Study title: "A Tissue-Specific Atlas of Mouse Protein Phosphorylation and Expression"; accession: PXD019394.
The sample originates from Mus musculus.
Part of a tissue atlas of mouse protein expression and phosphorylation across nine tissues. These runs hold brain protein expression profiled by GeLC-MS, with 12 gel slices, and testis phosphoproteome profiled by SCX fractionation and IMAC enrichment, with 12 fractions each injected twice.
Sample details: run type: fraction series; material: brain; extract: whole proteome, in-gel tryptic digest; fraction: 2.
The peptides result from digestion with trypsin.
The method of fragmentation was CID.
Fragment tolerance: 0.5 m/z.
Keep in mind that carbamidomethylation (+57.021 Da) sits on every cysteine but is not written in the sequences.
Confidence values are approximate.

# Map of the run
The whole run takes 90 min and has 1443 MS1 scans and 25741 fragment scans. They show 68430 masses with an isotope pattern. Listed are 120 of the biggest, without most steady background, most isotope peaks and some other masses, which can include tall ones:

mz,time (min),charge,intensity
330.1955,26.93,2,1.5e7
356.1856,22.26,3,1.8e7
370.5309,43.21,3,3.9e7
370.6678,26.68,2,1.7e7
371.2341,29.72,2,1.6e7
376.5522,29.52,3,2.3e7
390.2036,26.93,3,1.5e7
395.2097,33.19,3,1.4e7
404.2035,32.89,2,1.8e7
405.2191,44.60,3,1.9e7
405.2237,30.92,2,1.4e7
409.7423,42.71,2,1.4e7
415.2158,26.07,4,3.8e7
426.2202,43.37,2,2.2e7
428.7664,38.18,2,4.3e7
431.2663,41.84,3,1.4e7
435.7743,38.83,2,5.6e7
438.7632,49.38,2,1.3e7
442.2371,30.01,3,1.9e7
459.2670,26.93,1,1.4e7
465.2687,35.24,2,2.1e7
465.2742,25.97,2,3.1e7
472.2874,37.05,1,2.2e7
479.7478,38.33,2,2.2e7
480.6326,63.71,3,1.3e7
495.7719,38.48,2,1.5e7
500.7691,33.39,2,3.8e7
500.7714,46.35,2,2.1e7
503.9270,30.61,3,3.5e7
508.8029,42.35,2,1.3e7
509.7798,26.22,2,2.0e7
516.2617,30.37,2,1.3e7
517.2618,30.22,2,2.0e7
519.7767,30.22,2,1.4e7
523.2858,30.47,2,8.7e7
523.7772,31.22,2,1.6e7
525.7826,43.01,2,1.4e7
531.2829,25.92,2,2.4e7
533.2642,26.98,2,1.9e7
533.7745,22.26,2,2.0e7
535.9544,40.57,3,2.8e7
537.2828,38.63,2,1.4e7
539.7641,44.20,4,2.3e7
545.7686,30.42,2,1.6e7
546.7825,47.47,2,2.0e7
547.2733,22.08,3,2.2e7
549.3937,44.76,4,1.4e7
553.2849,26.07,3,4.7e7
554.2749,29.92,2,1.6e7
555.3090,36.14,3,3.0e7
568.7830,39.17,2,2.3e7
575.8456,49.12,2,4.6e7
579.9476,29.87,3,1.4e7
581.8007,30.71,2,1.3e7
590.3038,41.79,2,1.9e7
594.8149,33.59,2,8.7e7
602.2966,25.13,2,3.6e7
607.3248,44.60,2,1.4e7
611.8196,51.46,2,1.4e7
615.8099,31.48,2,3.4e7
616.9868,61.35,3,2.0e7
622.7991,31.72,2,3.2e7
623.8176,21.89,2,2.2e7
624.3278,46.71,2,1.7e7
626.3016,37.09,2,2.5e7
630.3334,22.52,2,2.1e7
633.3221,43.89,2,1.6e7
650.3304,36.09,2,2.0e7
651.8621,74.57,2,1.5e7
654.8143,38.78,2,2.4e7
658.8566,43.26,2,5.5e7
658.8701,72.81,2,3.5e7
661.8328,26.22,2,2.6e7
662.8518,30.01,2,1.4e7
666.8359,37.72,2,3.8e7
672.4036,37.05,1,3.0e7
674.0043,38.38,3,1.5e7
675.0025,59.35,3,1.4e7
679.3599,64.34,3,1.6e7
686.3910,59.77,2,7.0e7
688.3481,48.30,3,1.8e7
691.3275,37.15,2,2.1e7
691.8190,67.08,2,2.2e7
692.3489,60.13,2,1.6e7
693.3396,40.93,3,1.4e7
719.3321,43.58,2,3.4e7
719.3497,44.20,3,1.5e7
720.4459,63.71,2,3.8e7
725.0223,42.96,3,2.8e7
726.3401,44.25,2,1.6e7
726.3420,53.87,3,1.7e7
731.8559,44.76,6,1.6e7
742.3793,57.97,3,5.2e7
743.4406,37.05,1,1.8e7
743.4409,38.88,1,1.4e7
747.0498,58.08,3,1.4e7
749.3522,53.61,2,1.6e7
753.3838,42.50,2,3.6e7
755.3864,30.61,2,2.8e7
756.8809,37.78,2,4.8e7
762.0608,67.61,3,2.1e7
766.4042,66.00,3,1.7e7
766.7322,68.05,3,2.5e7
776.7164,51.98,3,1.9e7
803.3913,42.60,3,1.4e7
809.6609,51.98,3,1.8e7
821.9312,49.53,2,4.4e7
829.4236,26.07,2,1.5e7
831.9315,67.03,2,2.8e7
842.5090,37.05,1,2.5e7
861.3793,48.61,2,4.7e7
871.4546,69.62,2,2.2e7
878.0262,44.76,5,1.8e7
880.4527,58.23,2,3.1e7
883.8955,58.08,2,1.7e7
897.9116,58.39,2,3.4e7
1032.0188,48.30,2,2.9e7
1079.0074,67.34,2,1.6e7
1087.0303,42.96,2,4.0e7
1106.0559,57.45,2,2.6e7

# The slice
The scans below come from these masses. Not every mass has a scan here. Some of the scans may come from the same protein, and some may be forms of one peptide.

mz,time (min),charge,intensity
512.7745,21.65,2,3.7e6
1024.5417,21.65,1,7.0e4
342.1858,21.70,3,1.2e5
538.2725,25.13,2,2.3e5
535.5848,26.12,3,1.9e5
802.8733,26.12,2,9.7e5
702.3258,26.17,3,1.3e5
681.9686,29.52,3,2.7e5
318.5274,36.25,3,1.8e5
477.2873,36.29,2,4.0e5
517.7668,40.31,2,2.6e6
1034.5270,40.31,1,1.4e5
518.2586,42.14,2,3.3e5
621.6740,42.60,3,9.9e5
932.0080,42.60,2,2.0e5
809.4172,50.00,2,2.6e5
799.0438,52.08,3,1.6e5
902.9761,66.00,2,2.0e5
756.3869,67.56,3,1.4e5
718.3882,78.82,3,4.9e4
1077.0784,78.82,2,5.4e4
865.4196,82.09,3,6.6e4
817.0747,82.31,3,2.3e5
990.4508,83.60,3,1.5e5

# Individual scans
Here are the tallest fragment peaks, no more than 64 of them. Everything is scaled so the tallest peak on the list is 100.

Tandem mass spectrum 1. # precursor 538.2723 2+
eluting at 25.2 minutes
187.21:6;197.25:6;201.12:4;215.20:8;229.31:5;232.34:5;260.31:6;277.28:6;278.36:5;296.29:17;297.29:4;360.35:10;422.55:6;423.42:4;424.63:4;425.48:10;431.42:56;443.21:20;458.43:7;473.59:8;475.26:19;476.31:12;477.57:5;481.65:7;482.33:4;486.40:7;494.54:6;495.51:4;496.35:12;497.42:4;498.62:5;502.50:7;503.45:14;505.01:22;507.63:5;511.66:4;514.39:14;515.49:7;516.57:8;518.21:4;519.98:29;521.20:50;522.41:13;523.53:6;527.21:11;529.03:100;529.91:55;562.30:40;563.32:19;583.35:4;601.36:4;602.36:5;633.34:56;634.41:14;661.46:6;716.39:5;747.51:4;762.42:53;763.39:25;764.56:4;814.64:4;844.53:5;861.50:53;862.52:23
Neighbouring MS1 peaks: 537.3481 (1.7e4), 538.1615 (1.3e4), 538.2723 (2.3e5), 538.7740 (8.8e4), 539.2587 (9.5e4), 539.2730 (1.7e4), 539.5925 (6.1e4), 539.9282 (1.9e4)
Peak annotations:
232.34,y2
360.35,y3
475.26,y4
562.30,y5
633.34,y6
762.42,y7
861.50,y8
431.42,y8++
443.21,b4
514.39,b5
601.36,b6
716.39,b7
197.25,b2-H2O
296.29,b3-H2O
496.35,b5-H2O
583.35,b6-H2O
187.21,a2
486.40,a5
529.03,parent-H2O++
497.42,b5-H2O isotope
563.32,y5 isotope
634.41,y6 isotope
763.39,y7 isotope
862.52,y8 isotope
ID: LTVEASDQGR
Probability: 99%
Could also be: none

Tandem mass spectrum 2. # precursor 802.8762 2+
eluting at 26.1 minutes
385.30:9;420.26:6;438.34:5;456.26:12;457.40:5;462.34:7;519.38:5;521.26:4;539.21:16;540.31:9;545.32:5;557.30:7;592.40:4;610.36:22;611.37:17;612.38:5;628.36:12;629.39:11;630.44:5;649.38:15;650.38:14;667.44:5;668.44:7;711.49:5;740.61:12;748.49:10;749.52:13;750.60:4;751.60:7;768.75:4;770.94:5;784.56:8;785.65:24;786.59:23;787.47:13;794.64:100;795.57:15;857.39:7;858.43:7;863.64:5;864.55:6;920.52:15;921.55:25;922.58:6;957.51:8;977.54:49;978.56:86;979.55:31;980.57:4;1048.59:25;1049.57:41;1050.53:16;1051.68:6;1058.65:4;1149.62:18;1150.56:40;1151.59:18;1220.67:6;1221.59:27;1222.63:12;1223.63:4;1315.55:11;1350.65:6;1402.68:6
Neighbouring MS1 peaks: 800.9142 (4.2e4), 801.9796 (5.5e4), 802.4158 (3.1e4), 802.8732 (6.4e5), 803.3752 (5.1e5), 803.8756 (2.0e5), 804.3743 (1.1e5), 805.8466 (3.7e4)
Peak annotations:
420.26,y4
649.38,y6
748.49,y7
920.52,y9
977.54,y10
1048.59,y11
1149.62,y12
1220.67,y13
385.30,b4
456.26,b5
557.30,b6
628.36,b7
857.39,b10
1402.68,y15-H2O
438.34,b5-H2O
539.21,b6-H2O
610.36,b7-H2O
667.44,b8-H2O
457.40,b5 isotope
ID: PSAEATAGGDVTQESGK
Probability: 99%
Could also be: none

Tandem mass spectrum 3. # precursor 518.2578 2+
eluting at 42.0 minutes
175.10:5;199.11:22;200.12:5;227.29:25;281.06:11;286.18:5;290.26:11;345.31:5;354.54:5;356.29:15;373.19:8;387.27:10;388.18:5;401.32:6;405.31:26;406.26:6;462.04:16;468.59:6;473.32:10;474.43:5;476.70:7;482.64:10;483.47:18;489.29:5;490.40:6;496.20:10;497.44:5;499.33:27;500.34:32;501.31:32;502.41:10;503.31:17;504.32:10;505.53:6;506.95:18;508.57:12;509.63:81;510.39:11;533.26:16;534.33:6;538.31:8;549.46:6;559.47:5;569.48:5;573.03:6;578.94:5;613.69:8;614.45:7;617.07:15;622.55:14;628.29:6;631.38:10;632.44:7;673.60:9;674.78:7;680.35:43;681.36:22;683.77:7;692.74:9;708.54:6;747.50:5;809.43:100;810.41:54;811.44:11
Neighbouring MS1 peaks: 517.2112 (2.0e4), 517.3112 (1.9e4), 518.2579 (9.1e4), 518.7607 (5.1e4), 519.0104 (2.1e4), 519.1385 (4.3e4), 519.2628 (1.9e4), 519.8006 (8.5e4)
Peak annotations:
175.10,y1
290.26,y2
405.31,y3
533.26,y4
680.35,y5
809.43,y6
462.04,y7++
227.29,b2
356.29,b3
503.31,b4
631.38,b5
387.27,y3-H2O
509.63,parent-H2O++
406.26,y3 isotope
534.33,y4 isotope
681.36,y5 isotope
810.41,y6 isotope
ID: LLEFQN(deam)DR
Probability: 80%
Could also be: LLEFQ(deam)NDR (confidence 15%)
The fragments leave the site open.

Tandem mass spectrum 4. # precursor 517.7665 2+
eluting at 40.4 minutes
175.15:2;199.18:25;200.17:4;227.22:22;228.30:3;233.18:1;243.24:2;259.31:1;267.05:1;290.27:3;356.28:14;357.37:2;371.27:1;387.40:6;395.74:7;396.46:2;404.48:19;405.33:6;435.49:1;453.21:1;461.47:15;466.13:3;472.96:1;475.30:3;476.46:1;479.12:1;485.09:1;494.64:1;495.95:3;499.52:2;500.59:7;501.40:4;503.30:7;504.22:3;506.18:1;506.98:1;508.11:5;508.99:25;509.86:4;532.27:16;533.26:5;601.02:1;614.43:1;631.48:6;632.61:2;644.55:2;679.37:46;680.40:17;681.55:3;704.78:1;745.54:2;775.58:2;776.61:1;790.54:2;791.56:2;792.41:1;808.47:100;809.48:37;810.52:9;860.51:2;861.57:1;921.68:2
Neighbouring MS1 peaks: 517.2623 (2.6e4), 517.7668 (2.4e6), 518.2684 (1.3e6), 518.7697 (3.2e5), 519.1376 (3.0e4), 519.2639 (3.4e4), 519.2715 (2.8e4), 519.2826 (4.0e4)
Peak annotations:
175.15,y1
290.27,y2
532.27,y4
679.37,y5
808.47,y6
461.47,y7++
227.22,b2
356.28,b3
503.30,b4
631.48,b5
395.74,y6-H2O++
199.18,a2
475.30,a4
508.99,parent-H2O++
357.37,b3 isotope
504.22,b4 isotope
533.26,y4 isotope
632.61,b5 isotope
680.40,y5 isotope
809.48,y6 isotope
ID: LLEFQNDR
Probability: 99%
Could also be: none

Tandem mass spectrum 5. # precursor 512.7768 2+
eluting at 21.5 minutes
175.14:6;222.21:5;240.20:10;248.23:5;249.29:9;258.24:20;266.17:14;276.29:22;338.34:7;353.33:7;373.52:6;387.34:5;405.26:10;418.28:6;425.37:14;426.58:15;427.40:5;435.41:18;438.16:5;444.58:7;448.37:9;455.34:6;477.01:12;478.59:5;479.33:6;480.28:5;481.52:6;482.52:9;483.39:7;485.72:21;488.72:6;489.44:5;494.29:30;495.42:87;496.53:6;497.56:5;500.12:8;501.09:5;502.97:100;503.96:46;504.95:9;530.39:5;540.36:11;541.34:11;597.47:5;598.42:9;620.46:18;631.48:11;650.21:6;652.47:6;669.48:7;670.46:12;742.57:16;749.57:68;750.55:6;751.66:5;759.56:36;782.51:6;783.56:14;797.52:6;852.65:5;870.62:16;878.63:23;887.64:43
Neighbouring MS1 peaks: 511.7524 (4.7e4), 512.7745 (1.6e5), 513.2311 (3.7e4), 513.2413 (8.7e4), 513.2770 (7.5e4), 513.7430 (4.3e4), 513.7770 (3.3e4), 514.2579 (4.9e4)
Peak annotations:
276.29,y2
405.26,y3
631.48,y5
759.56,y6
887.64,y7
266.17,b2
620.46,b5
749.57,b6
878.63,b7
258.24,y2-H2O
387.34,y3-H2O
870.62,y7-NH3
248.23,b2-H2O
249.29,b2-NH3
489.44,b4-H2O
750.55,b6 isotope
ID: HQQLLEEK
Probability: 85%
Could also be: none

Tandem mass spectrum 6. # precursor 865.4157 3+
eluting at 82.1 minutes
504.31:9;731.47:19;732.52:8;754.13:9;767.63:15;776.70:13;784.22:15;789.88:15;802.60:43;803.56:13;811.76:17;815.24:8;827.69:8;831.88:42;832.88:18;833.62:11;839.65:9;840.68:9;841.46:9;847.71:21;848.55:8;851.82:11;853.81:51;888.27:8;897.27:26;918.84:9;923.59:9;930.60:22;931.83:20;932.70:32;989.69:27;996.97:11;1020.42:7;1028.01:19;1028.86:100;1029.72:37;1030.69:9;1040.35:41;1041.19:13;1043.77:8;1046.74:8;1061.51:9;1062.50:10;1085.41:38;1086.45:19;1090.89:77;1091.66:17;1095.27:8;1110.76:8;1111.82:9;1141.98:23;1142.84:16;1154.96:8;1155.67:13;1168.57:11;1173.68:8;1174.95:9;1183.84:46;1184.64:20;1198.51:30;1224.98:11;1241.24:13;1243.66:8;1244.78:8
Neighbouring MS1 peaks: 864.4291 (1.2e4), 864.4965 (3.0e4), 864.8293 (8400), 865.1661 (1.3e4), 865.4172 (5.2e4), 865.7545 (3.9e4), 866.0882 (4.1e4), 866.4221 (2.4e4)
Peak annotations:
504.31,y4
731.47,y6
802.60,y7
930.60,y8
1043.77,y9
754.13,y13++
811.76,y14++
989.69,y17++
1040.35,y18++
1090.89,y19++
1183.84,y21++
1241.24,y22++
776.70,b14++
897.27,b16++
1224.98,b22++
803.56,y7 isotope
ID: LDGETTDLQDQIAELQAQVDELK + a sodium ion in place of a proton (+21.982 Da) (site open)
Probability: 90%
Could also be: none

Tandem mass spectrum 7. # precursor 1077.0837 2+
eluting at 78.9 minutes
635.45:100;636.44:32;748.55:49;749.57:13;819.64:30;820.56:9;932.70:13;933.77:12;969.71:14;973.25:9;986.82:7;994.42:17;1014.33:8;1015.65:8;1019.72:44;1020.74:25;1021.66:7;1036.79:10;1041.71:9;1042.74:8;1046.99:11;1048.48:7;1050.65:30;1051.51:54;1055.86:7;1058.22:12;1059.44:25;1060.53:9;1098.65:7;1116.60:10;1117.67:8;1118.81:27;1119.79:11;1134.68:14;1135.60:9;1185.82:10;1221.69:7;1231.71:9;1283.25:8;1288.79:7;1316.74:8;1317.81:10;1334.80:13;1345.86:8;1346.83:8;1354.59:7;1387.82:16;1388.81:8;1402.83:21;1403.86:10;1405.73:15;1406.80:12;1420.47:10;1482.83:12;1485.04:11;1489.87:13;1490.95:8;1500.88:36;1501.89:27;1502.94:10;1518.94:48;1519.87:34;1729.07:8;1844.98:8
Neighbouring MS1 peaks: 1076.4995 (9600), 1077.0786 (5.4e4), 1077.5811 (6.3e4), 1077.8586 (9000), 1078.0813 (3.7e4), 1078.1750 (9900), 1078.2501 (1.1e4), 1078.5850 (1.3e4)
Peak annotations:
635.45,y5
748.55,y6
819.64,y7
932.70,y8
1019.72,y9
1118.81,y10
1231.71,y11
1288.79,y12
1345.86,y13
1402.83,y14
1489.87,y15
1134.68,b12
1221.69,b13
1334.80,b14
1405.73,b15
1518.94,b16
1729.07,b18
1116.60,b12-H2O
1316.74,b14-H2O
1317.81,b14-NH3
1387.82,b15-H2O
1500.88,b16-H2O
636.44,y5 isotope
749.57,y6 isotope
820.56,y7 isotope
1020.74,y9 isotope
1119.79,y10 isotope
1135.60,b12 isotope
1346.83,y13 isotope
1403.86,y14 isotope
1406.80,b15 isotope
1519.87,b16 isotope
ID: FSITSQSGGGLVSLALPLDYK
Probability: 90%
Could also be: none

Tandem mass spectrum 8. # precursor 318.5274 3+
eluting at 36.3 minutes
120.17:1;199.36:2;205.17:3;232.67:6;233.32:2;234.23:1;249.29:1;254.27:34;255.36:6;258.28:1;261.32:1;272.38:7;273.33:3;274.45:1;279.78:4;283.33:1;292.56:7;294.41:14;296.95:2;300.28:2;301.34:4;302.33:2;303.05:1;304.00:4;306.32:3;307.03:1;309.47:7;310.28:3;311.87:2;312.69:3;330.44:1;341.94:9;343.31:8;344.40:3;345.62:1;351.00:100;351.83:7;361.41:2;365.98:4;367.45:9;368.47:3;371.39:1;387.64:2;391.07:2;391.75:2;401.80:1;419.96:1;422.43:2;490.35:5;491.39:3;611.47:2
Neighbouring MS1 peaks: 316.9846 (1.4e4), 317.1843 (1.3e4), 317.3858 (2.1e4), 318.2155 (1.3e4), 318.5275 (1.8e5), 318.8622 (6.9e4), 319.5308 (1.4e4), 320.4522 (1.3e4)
Peak annotations:
272.38,y2
343.31,y3
490.35,y4
294.41,y5++
351.00,y6++
254.27,b2
367.45,b3
306.32,b5++
341.94,b6++
368.47,b3 isotope
ID: RPLPFAPR
Probability: 98%
Could also be: none

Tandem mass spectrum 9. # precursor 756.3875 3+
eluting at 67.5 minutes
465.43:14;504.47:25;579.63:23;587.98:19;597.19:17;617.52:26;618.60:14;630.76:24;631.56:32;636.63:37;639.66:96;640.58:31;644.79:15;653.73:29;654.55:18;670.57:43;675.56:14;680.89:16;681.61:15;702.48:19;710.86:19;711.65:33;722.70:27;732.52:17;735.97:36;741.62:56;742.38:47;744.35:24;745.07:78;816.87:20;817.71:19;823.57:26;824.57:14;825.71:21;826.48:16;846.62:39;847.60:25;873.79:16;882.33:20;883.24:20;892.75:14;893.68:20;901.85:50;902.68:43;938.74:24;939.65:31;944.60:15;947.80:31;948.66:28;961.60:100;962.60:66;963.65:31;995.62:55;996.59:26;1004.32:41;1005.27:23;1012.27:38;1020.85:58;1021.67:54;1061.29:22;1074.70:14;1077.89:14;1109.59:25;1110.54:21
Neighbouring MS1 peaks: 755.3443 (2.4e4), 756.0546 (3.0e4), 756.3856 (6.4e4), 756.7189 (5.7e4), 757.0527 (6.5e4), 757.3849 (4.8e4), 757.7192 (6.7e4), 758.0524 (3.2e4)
Peak annotations: nothing assigned
ID: unassigned

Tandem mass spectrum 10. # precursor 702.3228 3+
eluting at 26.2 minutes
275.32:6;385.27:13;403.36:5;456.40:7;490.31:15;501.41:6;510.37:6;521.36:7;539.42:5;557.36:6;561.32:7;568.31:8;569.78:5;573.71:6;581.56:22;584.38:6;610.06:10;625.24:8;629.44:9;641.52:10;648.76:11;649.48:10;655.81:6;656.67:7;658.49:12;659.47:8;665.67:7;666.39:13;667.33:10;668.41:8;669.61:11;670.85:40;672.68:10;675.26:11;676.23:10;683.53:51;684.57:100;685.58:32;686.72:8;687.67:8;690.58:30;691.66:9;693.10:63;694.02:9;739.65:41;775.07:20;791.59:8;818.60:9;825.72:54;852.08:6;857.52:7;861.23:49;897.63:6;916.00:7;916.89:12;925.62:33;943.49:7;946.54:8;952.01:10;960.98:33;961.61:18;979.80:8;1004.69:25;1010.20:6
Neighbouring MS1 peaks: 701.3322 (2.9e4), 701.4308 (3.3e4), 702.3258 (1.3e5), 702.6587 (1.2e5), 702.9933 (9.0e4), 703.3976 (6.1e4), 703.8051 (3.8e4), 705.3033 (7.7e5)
Against scan 2, this peptide measures about 500.21 Da heavier. Recurring here: that scan's b4, b5, b6 and b10.
Peak annotations:
275.32,y3
791.59,y8
625.24,y12++
739.65,y15++
775.07,y16++
825.72,y17++
861.23,y18++
925.62,y19++
960.98,y20++
1004.69,y21++
385.27,b4
456.40,b5
557.36,b6
857.52,b10
916.00,b19++
979.80,b21++
584.38,b13-H2O++
648.76,b14-H2O++
ID: PSAEATAGGDVTQESGKEDAGK
Probability: 99%
Could also be: none

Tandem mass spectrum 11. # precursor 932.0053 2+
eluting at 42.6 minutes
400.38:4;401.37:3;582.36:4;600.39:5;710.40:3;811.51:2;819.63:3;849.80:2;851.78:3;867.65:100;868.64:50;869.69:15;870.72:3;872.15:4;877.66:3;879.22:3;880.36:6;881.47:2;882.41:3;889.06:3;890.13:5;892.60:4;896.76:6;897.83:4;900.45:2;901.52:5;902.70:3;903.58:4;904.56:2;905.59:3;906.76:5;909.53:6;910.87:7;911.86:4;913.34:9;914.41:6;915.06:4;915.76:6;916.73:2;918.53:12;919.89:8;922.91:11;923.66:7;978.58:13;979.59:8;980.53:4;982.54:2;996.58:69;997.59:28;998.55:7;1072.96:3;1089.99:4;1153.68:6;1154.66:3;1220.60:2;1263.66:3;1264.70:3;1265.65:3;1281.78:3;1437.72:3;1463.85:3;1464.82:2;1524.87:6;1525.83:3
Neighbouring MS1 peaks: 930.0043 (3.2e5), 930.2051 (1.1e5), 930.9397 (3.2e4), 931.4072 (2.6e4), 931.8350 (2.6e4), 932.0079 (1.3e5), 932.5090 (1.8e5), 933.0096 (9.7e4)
Peak annotations:
400.38,y3
600.39,y5
867.65,y8
982.54,y9
1153.68,y11
1281.78,y12
1524.87,y15
819.63,y16++
996.58,b10
1463.85,b15
1264.70,y12-NH3
978.58,b10-H2O
922.91,parent-H2O++
868.64,y8 isotope
997.59,b10 isotope
1154.66,y11 isotope
1265.65,y12-NH3 isotope
1464.82,b15 isotope
1525.83,y15 isotope
ID: KPISGVQGNDPGISLPQR
Probability: 99%
Could also be: none

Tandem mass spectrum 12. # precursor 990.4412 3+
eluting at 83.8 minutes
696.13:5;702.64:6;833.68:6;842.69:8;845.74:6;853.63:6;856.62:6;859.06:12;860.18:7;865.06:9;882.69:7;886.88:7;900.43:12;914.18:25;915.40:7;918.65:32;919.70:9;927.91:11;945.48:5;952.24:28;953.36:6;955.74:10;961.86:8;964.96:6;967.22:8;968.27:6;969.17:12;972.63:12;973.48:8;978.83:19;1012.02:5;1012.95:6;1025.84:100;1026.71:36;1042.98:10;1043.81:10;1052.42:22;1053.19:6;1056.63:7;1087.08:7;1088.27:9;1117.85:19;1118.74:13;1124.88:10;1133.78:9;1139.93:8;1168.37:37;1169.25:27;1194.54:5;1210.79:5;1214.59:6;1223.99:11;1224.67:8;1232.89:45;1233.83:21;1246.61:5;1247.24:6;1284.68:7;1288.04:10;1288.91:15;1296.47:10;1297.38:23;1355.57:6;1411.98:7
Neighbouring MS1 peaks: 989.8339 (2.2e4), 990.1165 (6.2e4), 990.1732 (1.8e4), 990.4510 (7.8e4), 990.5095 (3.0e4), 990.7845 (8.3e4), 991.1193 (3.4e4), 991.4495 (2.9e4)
Peak annotations: nothing assigned
ID: none found

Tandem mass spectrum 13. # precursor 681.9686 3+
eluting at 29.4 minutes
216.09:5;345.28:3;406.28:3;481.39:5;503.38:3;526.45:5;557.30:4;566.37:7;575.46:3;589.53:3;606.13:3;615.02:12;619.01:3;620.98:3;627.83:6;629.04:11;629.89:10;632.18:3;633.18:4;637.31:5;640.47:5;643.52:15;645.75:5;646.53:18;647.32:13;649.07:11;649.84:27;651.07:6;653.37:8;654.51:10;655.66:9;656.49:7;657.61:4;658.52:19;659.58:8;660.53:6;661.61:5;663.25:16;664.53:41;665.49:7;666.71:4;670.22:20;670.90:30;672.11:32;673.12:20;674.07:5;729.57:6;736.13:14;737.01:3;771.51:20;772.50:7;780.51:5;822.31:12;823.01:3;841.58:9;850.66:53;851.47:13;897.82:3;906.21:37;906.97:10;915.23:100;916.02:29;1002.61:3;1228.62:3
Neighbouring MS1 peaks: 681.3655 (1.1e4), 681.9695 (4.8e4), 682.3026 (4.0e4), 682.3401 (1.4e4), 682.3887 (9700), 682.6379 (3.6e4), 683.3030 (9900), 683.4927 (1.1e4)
Peak annotations:
643.52,y5
566.37,y9++
1228.62,y10
615.02,y10++
670.90,y11++
736.13,y12++
822.31,y14++
850.66,y15++
915.23,y16++
653.37,y17+++
345.28,b3
503.38,b5
637.31,b12++
906.21,b16++
841.58,y15-H2O++
771.51,y6 or y13++
ID: SQEGTAEIPAECQE(me)EHSK
Probability: 30%
Could also be: SQEGTAEIPAE(me)CQEEHSK (confidence 30%); SQEGTAEIPAECQEE(me)HSK (confidence 25%)
The fragments leave the site open.

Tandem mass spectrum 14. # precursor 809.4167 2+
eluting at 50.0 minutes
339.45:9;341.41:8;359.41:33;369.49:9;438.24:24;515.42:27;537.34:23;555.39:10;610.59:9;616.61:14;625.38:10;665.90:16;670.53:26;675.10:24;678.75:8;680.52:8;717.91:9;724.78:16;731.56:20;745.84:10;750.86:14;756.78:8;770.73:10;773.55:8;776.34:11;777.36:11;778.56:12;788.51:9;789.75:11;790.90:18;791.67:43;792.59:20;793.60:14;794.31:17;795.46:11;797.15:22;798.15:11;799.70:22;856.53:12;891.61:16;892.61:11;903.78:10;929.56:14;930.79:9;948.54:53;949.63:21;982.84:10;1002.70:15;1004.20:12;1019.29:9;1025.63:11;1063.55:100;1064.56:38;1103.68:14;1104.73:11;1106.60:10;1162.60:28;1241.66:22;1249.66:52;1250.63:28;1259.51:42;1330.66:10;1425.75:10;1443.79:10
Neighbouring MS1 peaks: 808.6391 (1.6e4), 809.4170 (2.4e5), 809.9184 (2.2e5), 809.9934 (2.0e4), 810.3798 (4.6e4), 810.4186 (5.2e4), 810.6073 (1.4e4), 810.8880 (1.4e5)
Peak annotations:
359.41,y3
515.42,y5
731.56,y7
891.61,y8
948.54,y9
1063.55,y10
1162.60,y11
1249.66,y12
625.38,y12++
675.10,y13++
369.49,b4
555.39,b6
670.53,b7
1002.70,b10
1103.68,b11
1259.51,b13
1330.66,b14
1443.79,b15
438.24,b5-H2O
537.34,b6-H2O
1241.66,b13-H2O
1425.75,b15-H2O
341.41,a4 or y3-H2O
616.61,y6 or y12-H2O++
892.61,y8 isotope
949.63,y9 isotope
1064.56,y10 isotope
1104.73,b11 isotope
1250.63,y12 isotope
ID: VAVVSVDGCDTGVALR
Probability: 99%
Could also be: none

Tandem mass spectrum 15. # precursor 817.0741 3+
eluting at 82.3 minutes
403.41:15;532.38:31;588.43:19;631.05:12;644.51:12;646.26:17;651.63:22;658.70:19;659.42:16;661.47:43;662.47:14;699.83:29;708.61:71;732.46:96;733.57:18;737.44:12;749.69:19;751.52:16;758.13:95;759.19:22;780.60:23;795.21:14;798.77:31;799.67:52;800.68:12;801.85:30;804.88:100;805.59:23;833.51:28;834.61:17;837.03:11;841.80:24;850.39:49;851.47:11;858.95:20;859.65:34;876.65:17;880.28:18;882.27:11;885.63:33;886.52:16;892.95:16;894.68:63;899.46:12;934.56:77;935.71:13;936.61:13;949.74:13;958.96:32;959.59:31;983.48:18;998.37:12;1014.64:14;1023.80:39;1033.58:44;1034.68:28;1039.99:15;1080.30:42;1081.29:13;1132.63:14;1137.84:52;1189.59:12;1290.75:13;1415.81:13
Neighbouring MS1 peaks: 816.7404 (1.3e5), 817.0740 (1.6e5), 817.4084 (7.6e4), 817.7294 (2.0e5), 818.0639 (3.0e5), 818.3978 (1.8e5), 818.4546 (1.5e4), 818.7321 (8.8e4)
Peak annotations:
403.41,y3
532.38,y4
661.47,y5
732.46,y6
934.56,y8
1033.58,y9
1132.63,y10
1189.59,y11
1290.75,y12
646.26,y12++
1415.81,b13
708.61,b13++
758.13,b14++
858.95,b16++
894.68,b17++
958.96,b18++
1023.80,b19++
1080.30,b20++
1137.84,b21++
885.63,b17-H2O++
1014.64,b19-H2O++
799.67,b15-H2O++ or y15-H2O++
833.51,y7 or b7
662.47,y5 isotope
733.57,y6 isotope
935.71,y8 isotope
1034.68,y9 isotope
ID: SNHFFSLDPITGVVTTAEELDR isolated at M+1
Probability: 90%
Could also be: SN(deam)HFFSLDPITGVVTTAEELDR (confidence 5%)
Either deamidation, or the instrument picked a heavier isotope.

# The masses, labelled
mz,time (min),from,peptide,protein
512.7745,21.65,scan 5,HQQLLEEK,Myh10
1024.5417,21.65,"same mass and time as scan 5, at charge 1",HQQLLEEK,Myh10
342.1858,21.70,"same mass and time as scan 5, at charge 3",HQQLLEEK,Myh10
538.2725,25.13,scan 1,LTVEASDQGR,Celsr2
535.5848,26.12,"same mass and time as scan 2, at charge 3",PSAEATAGGDVTQESGK,Tnks1bp1
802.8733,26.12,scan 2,PSAEATAGGDVTQESGK,Tnks1bp1
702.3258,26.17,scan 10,PSAEATAGGDVTQESGKEDAGK,Tnks1bp1
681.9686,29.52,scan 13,SQEGTAEIPAECQE(me)EHSK (site uncertain),Tnks1bp1
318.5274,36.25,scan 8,RPLPFAPR,Tnks1bp1
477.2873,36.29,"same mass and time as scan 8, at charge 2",RPLPFAPR,Tnks1bp1
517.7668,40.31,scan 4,LLEFQNDR,Ftl1
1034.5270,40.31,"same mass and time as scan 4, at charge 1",LLEFQNDR,Ftl1
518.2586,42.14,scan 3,LLEFQN(deam)DR (site uncertain),Ftl1
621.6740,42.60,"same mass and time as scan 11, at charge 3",KPISGVQGNDPGISLPQR,Tnks1bp1
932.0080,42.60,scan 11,KPISGVQGNDPGISLPQR,Tnks1bp1
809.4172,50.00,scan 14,VAVVSVDGCDTGVALR,Celsr2
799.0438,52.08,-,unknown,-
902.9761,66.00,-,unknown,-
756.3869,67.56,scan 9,unknown,-
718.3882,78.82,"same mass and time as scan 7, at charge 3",FSITSQSGGGLVSLALPLDYK,Celsr2
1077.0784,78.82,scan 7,FSITSQSGGGLVSLALPLDYK,Celsr2
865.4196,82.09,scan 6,LDGETTDLQDQIAELQAQVDELK with a sodium ion in place of a proton (+21.982 Da) (unlocalised),Myh10
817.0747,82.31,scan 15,SNHFFSLDPITGVVTTAEELDR isolated at M+1,Celsr2
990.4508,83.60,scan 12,unknown,-

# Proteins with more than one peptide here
- Scans 1, 7, 14 and 15: 4 peptides of Cadherin EGF LAG seven-pass G-type receptor 2 (Celsr2, Q9R0M0). These scans cover residues 228-249, 365-374, 656-676 and 1479-1494 of its 2919 residues.
- Scans 2, 8, 10, 11 and 13: 5 peptides of 182 kDa tankyrase-1-binding protein (Tnks1bp1, P58871). These scans cover residues 95-124, 220-237 and 542-559 of its 1720 residues.
- Scans 5 and 6: 2 peptides of Myosin-10 (Myh10, Q61879). These scans cover residues 882-889 and 1060-1082 of its 1976 residues.